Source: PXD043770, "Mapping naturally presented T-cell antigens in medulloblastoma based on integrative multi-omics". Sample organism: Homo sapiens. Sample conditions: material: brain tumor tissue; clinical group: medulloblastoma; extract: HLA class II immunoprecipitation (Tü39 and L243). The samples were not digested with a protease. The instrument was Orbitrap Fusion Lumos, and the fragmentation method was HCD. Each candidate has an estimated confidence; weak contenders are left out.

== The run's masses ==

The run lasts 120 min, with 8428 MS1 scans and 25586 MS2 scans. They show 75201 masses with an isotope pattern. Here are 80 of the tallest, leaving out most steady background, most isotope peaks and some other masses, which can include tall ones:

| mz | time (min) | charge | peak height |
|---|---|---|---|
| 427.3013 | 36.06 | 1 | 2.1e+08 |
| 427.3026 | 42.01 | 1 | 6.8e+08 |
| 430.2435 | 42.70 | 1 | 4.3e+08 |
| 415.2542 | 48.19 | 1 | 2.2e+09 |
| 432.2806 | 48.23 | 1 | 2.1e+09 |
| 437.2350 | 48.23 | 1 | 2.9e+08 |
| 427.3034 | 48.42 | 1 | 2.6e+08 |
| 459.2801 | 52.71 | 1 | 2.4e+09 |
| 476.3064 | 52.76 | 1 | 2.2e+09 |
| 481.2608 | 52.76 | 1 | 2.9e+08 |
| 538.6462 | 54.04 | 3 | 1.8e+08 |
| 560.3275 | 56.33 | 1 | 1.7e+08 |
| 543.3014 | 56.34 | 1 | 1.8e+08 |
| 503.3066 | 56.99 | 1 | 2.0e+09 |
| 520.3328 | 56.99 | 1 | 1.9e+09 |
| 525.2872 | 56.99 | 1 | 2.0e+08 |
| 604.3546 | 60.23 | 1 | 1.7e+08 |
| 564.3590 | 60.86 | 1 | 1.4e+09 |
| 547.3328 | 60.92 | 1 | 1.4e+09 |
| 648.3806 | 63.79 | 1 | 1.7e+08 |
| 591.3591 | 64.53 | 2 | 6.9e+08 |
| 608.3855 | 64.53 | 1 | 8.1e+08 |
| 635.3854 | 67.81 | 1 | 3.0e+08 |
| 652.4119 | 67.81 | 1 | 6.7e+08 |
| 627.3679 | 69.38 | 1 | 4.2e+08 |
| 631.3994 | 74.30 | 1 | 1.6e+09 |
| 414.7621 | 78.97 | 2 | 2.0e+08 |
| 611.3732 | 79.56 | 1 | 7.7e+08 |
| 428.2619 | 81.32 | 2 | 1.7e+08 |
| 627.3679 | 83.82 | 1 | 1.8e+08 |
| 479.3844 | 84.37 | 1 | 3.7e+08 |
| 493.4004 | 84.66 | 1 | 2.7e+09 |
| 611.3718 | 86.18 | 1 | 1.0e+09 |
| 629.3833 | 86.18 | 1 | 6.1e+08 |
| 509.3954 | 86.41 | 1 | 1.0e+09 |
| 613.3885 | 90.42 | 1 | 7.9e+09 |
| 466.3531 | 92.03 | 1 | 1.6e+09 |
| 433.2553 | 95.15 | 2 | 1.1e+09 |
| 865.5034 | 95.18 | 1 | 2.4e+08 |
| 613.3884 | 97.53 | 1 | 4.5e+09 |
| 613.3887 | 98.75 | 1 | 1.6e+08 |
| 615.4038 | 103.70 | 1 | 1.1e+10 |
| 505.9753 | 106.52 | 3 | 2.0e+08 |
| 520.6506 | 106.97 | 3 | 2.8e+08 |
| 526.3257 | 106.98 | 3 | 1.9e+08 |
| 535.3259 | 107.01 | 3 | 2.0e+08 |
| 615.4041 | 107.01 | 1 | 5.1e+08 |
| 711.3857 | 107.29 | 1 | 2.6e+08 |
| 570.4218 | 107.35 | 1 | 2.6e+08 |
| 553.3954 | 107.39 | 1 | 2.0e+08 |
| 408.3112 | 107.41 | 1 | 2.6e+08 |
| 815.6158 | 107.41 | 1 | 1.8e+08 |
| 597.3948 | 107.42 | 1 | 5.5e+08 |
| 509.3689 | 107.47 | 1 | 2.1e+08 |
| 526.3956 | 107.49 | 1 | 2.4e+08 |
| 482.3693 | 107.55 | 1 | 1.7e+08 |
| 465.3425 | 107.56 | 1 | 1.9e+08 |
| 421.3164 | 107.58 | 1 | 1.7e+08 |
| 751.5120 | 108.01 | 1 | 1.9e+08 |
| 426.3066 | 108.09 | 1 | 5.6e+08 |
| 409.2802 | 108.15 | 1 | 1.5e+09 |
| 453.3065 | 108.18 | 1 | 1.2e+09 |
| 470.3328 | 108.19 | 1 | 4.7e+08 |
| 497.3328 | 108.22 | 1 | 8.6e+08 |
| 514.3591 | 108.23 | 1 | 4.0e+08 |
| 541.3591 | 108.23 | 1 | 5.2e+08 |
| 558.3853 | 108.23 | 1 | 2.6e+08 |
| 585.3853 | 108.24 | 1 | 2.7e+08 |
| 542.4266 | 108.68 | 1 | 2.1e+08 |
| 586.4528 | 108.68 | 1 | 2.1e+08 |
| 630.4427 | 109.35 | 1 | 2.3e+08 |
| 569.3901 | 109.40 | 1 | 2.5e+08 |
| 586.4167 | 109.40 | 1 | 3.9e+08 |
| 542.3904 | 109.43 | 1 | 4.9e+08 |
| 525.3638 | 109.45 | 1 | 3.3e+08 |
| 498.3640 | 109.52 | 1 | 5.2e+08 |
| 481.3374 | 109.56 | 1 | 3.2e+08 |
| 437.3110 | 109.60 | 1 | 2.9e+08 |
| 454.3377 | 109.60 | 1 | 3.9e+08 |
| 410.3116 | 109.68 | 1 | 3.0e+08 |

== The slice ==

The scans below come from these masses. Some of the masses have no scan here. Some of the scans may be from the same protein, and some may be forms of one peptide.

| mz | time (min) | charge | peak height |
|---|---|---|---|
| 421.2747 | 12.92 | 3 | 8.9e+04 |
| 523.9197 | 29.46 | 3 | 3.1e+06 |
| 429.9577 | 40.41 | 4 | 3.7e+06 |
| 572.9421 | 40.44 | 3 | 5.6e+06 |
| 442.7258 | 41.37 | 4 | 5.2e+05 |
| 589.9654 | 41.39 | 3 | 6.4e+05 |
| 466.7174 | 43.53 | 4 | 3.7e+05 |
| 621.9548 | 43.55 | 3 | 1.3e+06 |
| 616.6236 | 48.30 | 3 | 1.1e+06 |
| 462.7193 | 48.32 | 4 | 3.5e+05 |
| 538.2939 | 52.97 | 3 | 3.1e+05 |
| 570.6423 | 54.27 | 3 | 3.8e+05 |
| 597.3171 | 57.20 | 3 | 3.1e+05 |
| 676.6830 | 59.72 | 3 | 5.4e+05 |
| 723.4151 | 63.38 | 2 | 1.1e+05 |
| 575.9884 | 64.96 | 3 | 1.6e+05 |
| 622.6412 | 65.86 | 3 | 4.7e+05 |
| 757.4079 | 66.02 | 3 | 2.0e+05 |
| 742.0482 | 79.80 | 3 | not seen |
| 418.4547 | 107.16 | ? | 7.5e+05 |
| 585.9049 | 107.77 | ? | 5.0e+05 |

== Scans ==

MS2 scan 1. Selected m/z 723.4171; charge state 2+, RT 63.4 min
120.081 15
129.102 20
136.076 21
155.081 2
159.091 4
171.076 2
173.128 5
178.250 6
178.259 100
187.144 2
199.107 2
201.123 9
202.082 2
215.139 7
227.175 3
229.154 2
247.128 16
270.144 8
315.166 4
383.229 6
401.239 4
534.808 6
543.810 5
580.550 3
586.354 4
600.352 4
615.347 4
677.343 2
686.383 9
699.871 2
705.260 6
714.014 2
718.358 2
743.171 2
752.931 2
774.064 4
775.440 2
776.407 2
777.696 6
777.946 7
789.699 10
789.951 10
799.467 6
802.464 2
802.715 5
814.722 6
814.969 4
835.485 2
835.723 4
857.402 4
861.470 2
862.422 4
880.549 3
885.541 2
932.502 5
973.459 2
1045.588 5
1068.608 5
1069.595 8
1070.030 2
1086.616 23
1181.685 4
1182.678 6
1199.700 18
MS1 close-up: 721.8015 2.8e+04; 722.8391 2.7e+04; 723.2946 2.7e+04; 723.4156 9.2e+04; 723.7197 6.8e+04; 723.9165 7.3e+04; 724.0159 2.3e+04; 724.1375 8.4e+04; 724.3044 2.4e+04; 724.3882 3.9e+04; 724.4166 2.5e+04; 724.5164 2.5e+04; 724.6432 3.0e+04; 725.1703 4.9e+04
Ions assigned: b11 1086.616 | b12 1199.700 | y2 247.128 | b2 201.123 | b3-H2O 270.144 | b11-NH3 1069.595 | b4-H2O 383.229 | b11-H2O^2 534.808 | b12-NH3 1182.678 | a2 173.128 | y9 932.502 | b11-H2O 1068.608 | b11^2 543.810 | y10 1045.588 | b4 401.239 | b12^2 600.352 | int SNI 315.166 | b12-H2O 1181.685 | y8 861.470 | b9 885.541
Interpretation: LSSILAKTASNIID, probability 99%

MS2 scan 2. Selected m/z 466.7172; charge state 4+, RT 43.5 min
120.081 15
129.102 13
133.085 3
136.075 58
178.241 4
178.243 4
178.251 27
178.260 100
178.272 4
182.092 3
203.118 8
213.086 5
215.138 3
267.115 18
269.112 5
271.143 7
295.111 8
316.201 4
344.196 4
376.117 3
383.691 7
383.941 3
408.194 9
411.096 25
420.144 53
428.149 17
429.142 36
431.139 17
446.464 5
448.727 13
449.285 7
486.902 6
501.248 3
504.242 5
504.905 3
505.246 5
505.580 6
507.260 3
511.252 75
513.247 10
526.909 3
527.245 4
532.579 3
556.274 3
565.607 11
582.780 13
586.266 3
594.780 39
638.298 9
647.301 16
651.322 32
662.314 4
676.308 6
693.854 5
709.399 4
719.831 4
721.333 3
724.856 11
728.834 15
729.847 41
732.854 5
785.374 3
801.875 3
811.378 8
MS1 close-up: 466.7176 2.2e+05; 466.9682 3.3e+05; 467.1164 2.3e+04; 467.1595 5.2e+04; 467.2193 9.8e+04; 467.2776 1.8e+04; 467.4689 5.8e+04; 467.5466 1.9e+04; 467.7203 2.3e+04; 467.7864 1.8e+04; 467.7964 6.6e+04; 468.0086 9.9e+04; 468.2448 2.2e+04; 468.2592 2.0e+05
Ions assigned: immonium Y 136.075 | a2 267.115 | y10^2 647.301 | y11^2 728.834 | immonium F 120.081 | y9^2 582.780 | y10-H2O^2 638.298 | b3 408.194 | b2 295.111 | y2 269.112 | y11-H2O^2 719.831 | b3-CH4SO 344.196 | b4-CH4SO 507.260 | y12^2 785.374 | y8^2 501.248 | b12^3 532.579
Interpretation: M[+15.9949]FLYEYARRHPDYS, probability 90%

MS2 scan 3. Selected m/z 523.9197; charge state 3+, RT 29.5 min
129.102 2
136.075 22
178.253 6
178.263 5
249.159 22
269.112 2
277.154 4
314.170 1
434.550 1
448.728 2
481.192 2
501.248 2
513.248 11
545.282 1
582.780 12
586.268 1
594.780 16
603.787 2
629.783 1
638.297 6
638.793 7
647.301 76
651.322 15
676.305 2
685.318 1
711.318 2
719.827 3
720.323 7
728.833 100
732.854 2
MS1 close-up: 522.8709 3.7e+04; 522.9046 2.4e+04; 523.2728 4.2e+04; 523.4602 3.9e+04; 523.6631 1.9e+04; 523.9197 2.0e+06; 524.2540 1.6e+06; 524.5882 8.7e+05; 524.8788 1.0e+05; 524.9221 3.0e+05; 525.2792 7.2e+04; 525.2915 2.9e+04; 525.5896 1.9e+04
Compared with scan 2, the neutral mass is about 294.10 Da lighter. Recurring here: that scan's y2, y8^2, y9^2, y10^2 and y11^2.
Ions assigned: y11^2 728.833 | y10^2 647.301 | immonium Y 136.075 | a2 249.159 | b10^2 651.322 | y9^2 582.780 | y10-NH3^2 638.793 | y11-NH3^2 720.323 | y10-H2O^2 638.297 | b2 277.154 | y11-H2O^2 719.827 | y4 481.192 | b11^2 732.854 | y2 269.112 | y8^2 501.248 | b8^2 545.282
Interpretation: LYEYARRHPDYS, probability 99%

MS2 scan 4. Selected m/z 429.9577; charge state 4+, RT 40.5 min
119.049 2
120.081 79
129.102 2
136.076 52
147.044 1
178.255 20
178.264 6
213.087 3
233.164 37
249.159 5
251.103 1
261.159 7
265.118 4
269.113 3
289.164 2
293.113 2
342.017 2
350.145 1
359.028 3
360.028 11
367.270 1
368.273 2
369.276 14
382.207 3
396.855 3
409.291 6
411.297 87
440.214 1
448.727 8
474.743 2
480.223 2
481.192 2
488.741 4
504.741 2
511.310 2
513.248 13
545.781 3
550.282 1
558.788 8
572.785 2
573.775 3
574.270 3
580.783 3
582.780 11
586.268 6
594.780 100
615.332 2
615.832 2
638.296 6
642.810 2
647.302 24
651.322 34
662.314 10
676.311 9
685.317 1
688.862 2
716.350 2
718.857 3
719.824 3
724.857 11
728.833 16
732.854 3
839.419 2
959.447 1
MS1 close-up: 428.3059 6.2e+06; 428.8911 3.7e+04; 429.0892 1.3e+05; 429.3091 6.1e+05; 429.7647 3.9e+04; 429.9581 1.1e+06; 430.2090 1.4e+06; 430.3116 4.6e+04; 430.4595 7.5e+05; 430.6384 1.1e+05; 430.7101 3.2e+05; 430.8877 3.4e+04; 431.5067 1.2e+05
Against scan 3, this peptide measures about 147.06 Da heavier. Shared peaks include scan 3's y2, y4, y9^2, y10^2 and y11^2. Moved by the same mass, divided by the ion's charge: scan 3's b10^2 to 724.857 (b11^2 here).
Ions assigned: immonium F 120.081 | immonium Y 136.076 | a2 233.164 | y10^2 647.302 | y11^2 728.833 | b11^2 724.857 | y9^2 582.780 | b2 261.159 | y10-H2O^2 638.296 | y11-H2O^2 719.824 | y9-NH3^2 574.270 | y2 269.113 | y9-H2O^2 573.775 | y4 481.192 | b11-NH3^2 716.350 | int HPD 350.145 | b8^2 550.282 | y2-H2O 251.103
Interpretation: FLYEYARRHPDYS, probability 99%

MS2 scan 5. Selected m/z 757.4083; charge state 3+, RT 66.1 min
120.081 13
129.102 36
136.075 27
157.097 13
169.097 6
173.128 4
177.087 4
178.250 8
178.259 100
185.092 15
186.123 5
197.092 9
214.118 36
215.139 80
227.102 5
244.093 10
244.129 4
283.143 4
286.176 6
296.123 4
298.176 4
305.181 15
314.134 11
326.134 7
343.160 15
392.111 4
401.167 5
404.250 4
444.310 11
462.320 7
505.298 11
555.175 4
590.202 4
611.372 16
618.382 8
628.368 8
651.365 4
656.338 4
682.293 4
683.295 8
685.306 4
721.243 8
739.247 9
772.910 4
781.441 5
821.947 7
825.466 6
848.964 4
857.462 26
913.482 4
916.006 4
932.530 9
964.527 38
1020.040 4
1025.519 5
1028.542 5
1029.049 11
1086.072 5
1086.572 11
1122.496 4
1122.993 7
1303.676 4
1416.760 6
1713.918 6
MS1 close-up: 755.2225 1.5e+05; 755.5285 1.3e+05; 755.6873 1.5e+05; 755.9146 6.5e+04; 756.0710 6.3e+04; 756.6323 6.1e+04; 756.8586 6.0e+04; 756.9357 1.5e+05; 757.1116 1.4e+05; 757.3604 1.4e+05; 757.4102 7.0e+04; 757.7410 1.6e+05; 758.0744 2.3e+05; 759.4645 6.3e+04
Ions assigned: y2 215.139 | y18^2 964.527 | b2 214.118 | b3 343.160 | y19^2 1029.049 | int EPS 314.134 | y20^2 M+1 1086.572 | b2-NH3 197.092 | y18-CH4SO^2 932.530 | b3-NH3 326.134 | y8-NH3 825.466 | y3 286.176 | y20^2 1086.072 | a2 186.123 | b19^2 1028.542 | int EPS-H2O 296.123 | y17^2 916.006 | int PSI 298.176
Interpretation: VNEPSILEM[+15.9949]SRGVKLTDVAPV, probability 90%

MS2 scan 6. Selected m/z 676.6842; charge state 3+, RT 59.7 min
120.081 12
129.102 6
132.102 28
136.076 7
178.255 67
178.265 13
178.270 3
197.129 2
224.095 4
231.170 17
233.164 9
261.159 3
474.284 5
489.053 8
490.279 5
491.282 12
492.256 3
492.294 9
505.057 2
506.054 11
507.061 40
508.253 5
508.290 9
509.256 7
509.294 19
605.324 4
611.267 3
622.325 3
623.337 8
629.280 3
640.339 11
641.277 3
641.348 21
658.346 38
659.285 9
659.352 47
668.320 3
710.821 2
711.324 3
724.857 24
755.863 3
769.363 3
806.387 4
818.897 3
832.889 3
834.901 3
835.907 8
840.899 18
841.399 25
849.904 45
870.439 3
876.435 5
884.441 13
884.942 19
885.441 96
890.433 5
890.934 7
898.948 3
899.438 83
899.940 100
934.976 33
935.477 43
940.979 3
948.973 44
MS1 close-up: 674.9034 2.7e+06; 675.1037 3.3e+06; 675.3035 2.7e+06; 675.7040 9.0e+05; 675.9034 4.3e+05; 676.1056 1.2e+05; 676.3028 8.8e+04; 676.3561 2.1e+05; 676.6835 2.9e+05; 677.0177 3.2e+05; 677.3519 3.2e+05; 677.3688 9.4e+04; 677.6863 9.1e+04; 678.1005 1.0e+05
Compared with scan 4, this peptide measures about 311.23 Da heavier. Recurring here: that scan's b2 and b11^2. Shifted by that mass, divided by the ion's charge: scan 4's y11^2 to 884.441 (y14^2 here).
Ions assigned: b14^2 M+1 899.940 | b14^2 899.438 | b13^2 849.904 | b15^2 948.973 | y1 132.102 | b13-H2O^2 M+1 841.399 | b11^2 724.857 | y14^2 M+1 884.942 | b13-H2O^2 840.899 | y2 231.170 | y14^2 884.441 | immonium F 120.081 | a2 233.164 | b14-H2O^2 M+1 890.934 | immonium Y 136.076 | b14-H2O^2 890.433 | b12^2 806.387 | b2 261.159 | y15^2 940.979
Interpretation: FLYEYARRHPDYSVVL, probability 90%

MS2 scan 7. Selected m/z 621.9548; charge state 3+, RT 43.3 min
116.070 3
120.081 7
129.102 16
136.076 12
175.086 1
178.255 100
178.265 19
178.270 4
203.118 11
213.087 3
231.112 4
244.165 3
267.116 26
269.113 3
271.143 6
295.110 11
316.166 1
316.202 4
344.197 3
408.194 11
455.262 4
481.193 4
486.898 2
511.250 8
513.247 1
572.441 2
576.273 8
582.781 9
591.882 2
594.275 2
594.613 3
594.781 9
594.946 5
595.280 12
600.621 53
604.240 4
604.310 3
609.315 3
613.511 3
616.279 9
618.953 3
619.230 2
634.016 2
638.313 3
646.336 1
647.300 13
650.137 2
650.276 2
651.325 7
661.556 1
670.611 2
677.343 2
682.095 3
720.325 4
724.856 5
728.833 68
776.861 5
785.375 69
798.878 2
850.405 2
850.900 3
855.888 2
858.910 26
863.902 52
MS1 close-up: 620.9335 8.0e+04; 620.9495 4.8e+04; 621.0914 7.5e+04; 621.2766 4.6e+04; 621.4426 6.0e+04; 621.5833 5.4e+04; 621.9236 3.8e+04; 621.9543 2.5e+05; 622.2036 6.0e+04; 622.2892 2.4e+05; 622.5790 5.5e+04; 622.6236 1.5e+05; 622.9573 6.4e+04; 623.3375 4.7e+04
Same neutral mass as scan 2, in a different charge state and at about the same time. The peaks in common include that scan's b2, b3, y2, y9^2, y10^2, y11^2 and y12^2.
Ions assigned: y12^2 785.375 | y11^2 728.833 | parent-CH4SO^3 600.621 | y13^2 858.910 | a2 267.116 | y10^2 647.300 | immonium Y 136.076 | b2 295.110 | b3 408.194 | parent-NH3^3 616.279 | y9^2 582.781 | immonium F 120.081 | y12-NH3^2 776.861 | y4 481.193 | b2-CH4SO 231.112 | y11-NH3^2 720.325 | b3-CH4SO 344.197 | int PD 213.087 | y2 269.113
Interpretation: M[+15.9949]FLYEYARRHPDYS, probability 99%

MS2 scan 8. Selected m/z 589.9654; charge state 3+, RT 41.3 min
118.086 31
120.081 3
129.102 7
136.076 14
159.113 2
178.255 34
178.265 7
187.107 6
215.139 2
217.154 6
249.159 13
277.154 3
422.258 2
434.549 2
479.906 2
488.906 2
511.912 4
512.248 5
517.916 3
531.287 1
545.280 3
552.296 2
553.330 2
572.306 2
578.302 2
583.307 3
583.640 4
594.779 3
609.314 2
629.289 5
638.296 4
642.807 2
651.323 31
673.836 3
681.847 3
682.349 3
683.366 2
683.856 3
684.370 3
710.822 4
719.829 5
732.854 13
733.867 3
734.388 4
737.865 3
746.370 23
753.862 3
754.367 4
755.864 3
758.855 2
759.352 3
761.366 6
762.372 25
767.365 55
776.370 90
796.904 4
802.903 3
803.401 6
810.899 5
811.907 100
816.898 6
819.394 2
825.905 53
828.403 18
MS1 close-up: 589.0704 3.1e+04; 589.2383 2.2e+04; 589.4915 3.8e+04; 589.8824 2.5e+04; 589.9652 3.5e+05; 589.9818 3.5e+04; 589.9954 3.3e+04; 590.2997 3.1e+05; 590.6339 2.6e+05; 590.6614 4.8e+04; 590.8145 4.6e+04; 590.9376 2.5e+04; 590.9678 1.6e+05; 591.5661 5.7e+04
Against scan 3, this peptide measures about 198.14 Da heavier. Recurring here: scan 3's b2, b8^2, b10^2 and b11^2. Shifted by that mass, divided by the ion's charge: scan 3's y9^2 to 681.847 (y11^2 here), y10^2 to 746.370 (y12^2 here).
Ions assigned: b12^2 776.370 | b12-H2O^2 767.365 | b13^2 825.905 | b10^2 651.323 | y1 118.086 | y12^2 746.370 | immonium Y 136.076 | a2 249.159 | b11^2 732.854 | int SV 187.107 | y2 217.154 | b13-H2O^2 816.898 | b8^2 545.280 | y11^2 M+1 682.349 | y11^2 681.847 | b2 277.154 | y13-NH3^2 819.394 | int SV-CO 159.113 | b10-NH3^2 642.807
Interpretation: LYEYARRHPDYSVV, probability 99%

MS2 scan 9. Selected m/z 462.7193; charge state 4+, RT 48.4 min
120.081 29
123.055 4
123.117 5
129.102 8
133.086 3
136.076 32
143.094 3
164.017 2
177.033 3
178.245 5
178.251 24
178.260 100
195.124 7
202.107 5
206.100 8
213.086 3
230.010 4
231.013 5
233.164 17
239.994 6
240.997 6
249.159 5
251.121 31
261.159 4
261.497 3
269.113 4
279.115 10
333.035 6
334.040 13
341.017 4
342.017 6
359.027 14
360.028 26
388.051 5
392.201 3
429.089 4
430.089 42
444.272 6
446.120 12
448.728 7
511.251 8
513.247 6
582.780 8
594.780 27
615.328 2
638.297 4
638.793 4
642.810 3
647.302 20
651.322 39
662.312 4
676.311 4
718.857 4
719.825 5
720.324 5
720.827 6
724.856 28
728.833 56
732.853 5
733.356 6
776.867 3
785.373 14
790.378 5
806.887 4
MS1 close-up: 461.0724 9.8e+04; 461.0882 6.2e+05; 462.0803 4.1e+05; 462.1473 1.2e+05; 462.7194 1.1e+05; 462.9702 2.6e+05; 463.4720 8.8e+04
Against scan 2, the neutral mass is about 15.99 Da lighter. Shared peaks include that scan's y2, y9^2, y10^2, y11^2 and y12^2. Shifted by that mass: scan 2's b2 to 279.115, b3 to 392.201.
Ions assigned: y11^2 728.833 | immonium Y 136.076 | a2 251.121 | immonium F 120.081 | y10^2 647.302 | y12^2 785.373 | b2 279.115 | y9^2 582.780 | y11-NH3^2 M+1 720.827 | y11-NH3^2 720.324 | b12^2 790.378 | y11-H2O^2 719.825 | y2 269.113 | y10-NH3^2 638.793 | y10-H2O^2 638.297 | y12-NH3^2 776.867 | b3 392.201
Interpretation: MFLYEYARRHPDYS, probability 90%

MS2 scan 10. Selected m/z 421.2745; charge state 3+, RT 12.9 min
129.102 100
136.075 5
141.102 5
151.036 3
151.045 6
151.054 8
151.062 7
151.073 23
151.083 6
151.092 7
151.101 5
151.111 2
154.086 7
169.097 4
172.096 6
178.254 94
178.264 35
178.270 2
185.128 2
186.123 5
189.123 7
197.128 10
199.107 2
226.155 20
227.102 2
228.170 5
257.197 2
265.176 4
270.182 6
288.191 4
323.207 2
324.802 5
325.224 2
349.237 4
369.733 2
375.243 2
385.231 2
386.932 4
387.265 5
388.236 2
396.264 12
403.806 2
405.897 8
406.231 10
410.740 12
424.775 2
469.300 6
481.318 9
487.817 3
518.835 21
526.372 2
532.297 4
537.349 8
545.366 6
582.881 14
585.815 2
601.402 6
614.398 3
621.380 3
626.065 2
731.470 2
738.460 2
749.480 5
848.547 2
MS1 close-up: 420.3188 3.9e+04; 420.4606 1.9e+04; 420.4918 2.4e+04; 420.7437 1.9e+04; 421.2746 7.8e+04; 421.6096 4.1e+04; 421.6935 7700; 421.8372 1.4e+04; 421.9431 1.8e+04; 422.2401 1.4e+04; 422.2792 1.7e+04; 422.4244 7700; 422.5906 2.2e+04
Ions assigned: y10^2 518.835 | b2 226.155 | y11^2 582.881 | b10^2 537.349 | y2 189.123 | y3-H2O 270.182 | y9^2 469.300 | y6 601.402 | y3 288.191 | b9^2 487.817 | y7 738.460 | y7^2 369.733 | b3 325.224
Interpretation: PKVKAHGKKVLG, probability 99%

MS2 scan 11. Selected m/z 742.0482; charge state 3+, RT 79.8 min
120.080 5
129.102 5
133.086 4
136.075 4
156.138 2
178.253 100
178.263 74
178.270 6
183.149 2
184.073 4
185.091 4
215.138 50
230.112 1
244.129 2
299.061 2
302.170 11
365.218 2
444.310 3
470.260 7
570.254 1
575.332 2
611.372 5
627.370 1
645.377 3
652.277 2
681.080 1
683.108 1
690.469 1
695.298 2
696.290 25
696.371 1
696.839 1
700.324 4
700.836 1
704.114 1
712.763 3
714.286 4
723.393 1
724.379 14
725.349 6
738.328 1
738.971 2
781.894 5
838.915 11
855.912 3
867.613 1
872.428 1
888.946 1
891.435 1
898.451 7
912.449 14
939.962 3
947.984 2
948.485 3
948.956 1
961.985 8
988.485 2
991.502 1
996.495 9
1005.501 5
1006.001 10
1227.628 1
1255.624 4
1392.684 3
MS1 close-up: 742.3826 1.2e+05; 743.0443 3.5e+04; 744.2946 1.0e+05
Ions assigned: y2 215.138 | b15^2 912.449 | y3 302.170 | b14^2 838.915 | b17^2 M+1 1006.001 | b17-H2O^2 996.495 | b16^2 961.985 | b12^2 725.349 | immonium F 120.080 | b17^2 1005.501 | b13^2 781.894 | b6 700.324 | b10 1255.624 | b11 1392.684 | a2 183.149 | b11^2 696.839 | a10 1227.628
Interpretation: LPTSWDWRNVHGINFVSPV, probability 99%

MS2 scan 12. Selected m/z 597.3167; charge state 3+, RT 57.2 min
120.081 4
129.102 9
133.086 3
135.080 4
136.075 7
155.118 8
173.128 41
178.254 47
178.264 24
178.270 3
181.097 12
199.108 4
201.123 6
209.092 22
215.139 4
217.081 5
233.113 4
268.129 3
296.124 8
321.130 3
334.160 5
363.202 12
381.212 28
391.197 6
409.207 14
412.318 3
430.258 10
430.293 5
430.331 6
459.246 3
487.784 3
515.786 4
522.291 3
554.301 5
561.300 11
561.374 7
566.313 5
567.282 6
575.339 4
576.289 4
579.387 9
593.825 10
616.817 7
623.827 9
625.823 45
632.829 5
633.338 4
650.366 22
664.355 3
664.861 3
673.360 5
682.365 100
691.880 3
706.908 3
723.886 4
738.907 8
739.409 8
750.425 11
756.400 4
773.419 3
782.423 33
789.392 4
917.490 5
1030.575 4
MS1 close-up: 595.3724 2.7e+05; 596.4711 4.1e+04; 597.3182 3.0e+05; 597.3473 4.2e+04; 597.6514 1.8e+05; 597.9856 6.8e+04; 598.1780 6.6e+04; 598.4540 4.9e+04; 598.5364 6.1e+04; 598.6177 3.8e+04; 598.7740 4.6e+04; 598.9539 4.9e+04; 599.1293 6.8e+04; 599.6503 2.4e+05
Ions assigned: y12^2 682.365 | y11^2 625.823 | int SI-CO 173.128 | y14^2 782.423 | b2-H2O 209.092 | y12-CH4SO^2 650.366 | b4-H2O 409.207 | y10^2 561.300 | y14-CH4SO^2 750.425 | y11-CH4SO^2 593.825 | b3-H2O 296.124 | y13^2 M+1 739.409 | y13^2 738.907 | y11-H2O^2 616.817 | int SI 201.123 | y15^3 554.301 | int TD 217.081 | y3 334.160 | y12-H2O^2 673.360 | int LT 215.139 | a2 199.108 | y5 575.339 | y2 233.113 | y14-H2O^2 773.419 | y13-CH4SO^2 706.908 | b5-H2O 522.291 | y9^2 487.784
Interpretation: EPSILEM[+15.9949]SRGVKLTDV, probability 99%

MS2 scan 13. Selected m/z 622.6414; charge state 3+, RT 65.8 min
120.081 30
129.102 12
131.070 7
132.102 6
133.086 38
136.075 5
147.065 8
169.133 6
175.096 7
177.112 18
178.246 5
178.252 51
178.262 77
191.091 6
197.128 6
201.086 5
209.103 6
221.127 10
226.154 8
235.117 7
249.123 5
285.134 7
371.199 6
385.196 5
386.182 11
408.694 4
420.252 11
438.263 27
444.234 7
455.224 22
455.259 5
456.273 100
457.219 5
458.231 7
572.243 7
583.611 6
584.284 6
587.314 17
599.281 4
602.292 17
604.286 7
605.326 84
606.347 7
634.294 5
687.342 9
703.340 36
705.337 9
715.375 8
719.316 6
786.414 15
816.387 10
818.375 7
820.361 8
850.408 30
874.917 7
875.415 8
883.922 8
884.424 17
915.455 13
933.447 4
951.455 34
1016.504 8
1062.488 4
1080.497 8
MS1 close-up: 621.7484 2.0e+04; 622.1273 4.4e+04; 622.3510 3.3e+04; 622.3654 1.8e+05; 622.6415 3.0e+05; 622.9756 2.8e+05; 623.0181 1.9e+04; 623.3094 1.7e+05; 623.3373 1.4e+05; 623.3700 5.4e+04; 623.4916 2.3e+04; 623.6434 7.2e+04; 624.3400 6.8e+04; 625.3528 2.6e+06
Ions assigned: y6 703.340 | y8 951.455 | immonium F 120.081 | y7 850.408 | y4 455.224 | y5 602.292 | b7 786.414 | b8 915.455 | int TFH 386.182 | int PKEFNA 687.342 | b9 1016.504 | y15-NH3^2 875.415 | b6 715.375 | y9 1080.497 | y15^2 883.922 | b8^2 458.231 | y15-H2O^2 874.917 | a2 169.133 | y1 132.102 | b2 197.128 | y5-H2O 584.284 | b7-NH3^2 385.196 | int TFHA 457.219 | y9-H2O 1062.488 | y8-H2O 933.447
Interpretation: VPKEFNAETFTFHADI, probability 99%

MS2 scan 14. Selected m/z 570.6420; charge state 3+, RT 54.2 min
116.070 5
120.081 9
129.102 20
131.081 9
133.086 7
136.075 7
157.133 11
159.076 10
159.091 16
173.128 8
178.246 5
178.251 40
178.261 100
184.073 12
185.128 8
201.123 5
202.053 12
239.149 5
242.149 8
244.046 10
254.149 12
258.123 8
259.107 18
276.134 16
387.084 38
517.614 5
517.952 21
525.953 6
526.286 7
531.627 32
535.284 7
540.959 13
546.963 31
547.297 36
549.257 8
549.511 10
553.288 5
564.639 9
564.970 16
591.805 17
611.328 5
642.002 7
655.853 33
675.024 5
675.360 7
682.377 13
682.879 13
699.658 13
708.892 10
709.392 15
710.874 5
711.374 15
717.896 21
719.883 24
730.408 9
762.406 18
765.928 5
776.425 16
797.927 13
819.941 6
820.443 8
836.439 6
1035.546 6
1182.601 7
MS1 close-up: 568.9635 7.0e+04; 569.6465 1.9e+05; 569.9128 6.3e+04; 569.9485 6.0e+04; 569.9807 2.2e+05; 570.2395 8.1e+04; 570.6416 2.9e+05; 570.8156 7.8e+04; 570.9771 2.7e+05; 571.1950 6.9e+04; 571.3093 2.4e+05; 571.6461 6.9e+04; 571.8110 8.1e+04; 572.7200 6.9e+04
Ions assigned: y14^3 M+1 547.297 | y11^2 655.853 | y14^3 546.963 | y12^2 719.883 | y13^3 517.952 | b13^2 717.896 | y10^2 591.805 | parent-NH3^3 564.970 | y13^2 776.425 | y2 276.134 | immonium W 159.091 | b13-H2O^2 M+1 709.392 | y12-NH3^2 711.374 | b12^2 M+1 682.879 | b12^2 682.377 | b3-H2O 254.149 | b13-H2O^2 708.892 | b2 159.076 | parent-H2O^3 564.639 | immonium F 120.081 | a2 131.081 | y14^2 M+1 820.443 | y2-H2O 258.123 | y10 1182.601 | y14^2 819.941 | y12-H2O^2 710.874
Interpretation: ASLQKFGERAFKAWA, probability 99%

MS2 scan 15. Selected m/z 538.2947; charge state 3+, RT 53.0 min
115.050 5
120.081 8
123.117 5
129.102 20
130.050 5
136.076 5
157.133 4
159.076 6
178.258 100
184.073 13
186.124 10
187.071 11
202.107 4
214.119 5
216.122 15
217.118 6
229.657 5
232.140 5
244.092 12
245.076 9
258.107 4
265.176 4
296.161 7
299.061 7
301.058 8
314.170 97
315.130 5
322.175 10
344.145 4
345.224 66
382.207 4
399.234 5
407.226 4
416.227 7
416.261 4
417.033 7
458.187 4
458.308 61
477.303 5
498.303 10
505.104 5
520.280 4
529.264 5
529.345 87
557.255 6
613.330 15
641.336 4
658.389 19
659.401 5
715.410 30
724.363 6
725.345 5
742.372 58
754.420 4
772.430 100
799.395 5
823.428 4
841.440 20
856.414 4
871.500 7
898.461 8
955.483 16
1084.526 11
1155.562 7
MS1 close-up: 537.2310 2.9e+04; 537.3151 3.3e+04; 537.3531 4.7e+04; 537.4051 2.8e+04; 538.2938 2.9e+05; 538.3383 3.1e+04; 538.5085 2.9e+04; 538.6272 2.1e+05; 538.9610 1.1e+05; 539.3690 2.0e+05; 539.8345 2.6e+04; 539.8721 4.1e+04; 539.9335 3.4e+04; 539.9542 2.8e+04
Ions assigned: y8 772.430 | int EAL 314.170 | y5 529.345 | y3 345.224 | y4 458.308 | b7 742.372 | y7 715.410 | b8 841.440 | y6 658.389 | b10 955.483 | b6 613.330 | int GGE 244.092 | b11 1084.526 | int GE 187.071 | b5 498.303 | b2 186.124 | int DE 245.076 | b9 898.461 | int EAL-H2O 296.161 | b12 1155.562 | y9 871.500 | int GE-CO 159.076 | b7-H2O 724.363 | b7-NH3 725.345 | int VN 214.119 | int GGEA 315.130 | int GG 115.050 | y4^2 229.657 | b4 399.234 | b8-H2O 823.428 | int VDE 344.145 | int NVDE 458.187 | y8-H2O 754.420 | b4-NH3 382.207 | y5^2 265.176 | int GEA 258.107
Interpretation: GKVNVDEVGGEALGRL, probability 98%

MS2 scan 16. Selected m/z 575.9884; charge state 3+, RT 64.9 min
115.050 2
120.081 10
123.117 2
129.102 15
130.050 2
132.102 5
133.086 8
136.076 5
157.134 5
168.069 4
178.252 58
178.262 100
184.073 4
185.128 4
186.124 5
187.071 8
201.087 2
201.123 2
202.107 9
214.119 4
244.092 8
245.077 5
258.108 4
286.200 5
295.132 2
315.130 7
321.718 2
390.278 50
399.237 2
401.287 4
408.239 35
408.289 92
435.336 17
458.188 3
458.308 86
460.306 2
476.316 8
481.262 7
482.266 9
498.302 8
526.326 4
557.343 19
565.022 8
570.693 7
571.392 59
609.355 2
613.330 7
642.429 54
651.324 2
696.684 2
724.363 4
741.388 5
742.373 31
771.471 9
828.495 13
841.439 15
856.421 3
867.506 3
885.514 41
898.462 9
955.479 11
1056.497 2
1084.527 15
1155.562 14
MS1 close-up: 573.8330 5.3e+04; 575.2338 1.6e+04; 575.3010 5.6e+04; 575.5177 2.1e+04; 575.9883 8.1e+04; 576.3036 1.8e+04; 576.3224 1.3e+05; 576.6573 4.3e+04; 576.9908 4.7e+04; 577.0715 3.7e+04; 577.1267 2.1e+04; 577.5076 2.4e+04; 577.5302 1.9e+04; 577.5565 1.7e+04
Compared with scan 15, this peptide measures about 113.08 Da heavier. Shared peaks include that scan's b5, b6, b7, b8, b9, b10, b11 and b12. Shifted by that mass, divided by the ion's charge: that scan's y3 to 458.308 (y4 here), y4 to 571.392 (y5 here), y4^2 to 286.200 (y5^2 here), y5 to 642.429 (y6 here), y5^2 to 321.718 (y6^2 here).
Ions assigned: y4 458.308 | y5 571.392 | y6 642.429 | y9 885.514 | b7 742.373 | b8 841.439 | b11 1084.527 | b12 1155.562 | y8 828.495 | b10 955.479 | y7 771.471 | b9 898.462 | int GGE 244.092 | int GE 187.071 | b5 498.302 | b6 613.330 | y14^3 481.262 | int GGEA 315.130 | b2 186.124 | b15^2 741.388 | int DE 245.077 | y5^2 286.200 | int AL-CO 157.134 | y1 132.102 | b7-H2O 724.363 | int AL 185.128 | y3 401.287 | int GEA 258.108 | int VN 214.119 | int NVDE 458.188 | y9-H2O 867.506 | y6^2 321.718 | b4 399.237 | int EA 201.087 | int GG 115.050
Interpretation: GKVNVDEVGGEALGRLL, probability 99%

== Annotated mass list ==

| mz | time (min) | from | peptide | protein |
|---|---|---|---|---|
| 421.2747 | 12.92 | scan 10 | PKVKAHGKKVLG | HBB (or a close relative) |
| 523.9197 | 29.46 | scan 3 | LYEYARRHPDYS | ALB |
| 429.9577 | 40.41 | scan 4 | FLYEYARRHPDYS | ALB |
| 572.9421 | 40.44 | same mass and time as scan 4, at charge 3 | FLYEYARRHPDYS | ALB |
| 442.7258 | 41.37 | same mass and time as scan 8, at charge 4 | LYEYARRHPDYSVV | ALB |
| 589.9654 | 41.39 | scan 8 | LYEYARRHPDYSVV | ALB |
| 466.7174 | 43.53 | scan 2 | M[+15.9949]FLYEYARRHPDYS | ALB |
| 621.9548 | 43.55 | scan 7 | M[+15.9949]FLYEYARRHPDYS | ALB |
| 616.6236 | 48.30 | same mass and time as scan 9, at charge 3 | MFLYEYARRHPDYS | ALB |
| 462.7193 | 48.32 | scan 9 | MFLYEYARRHPDYS | ALB |
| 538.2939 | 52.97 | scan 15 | GKVNVDEVGGEALGRL | HBB (or a close relative) |
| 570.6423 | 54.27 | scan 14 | ASLQKFGERAFKAWA | ALB |
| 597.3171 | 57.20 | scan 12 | EPSILEM[+15.9949]SRGVKLTDV | APOL1 |
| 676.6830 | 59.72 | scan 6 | FLYEYARRHPDYSVVL | ALB |
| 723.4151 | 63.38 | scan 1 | LSSILAKTASNIID | LAMTOR1 |
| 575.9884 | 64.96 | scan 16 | GKVNVDEVGGEALGRLL | HBB (or a close relative) |
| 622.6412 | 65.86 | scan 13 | VPKEFNAETFTFHADI | ALB |
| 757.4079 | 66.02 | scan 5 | VNEPSILEM[+15.9949]SRGVKLTDVAPV | APOL1 |
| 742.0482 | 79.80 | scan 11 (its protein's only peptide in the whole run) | LPTSWDWRNVHGINFVSPV | CTSC (rests on one peptide) |
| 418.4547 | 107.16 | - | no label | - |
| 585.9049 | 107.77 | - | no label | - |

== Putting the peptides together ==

- Scans 2, 3, 4, 6, 7, 8, 9, 13 and 14: 7 peptides of Albumin (ALB, P02768). These scans cover residues 225-239, 353-369 and 522-537 of its 609 residues.
- Scans 5 and 12: 2 peptides of Apolipoprotein L1 (APOL1, O14791). These scans cover residues 321-341 of its 398 residues.
- Scans 10, 15 and 16: 3 peptides of Hemoglobin subunit beta (HBB, P68871). These scans cover residues 17-33 and 59-70 of its 147 residues. 1 of the peptides could also come from a close relative.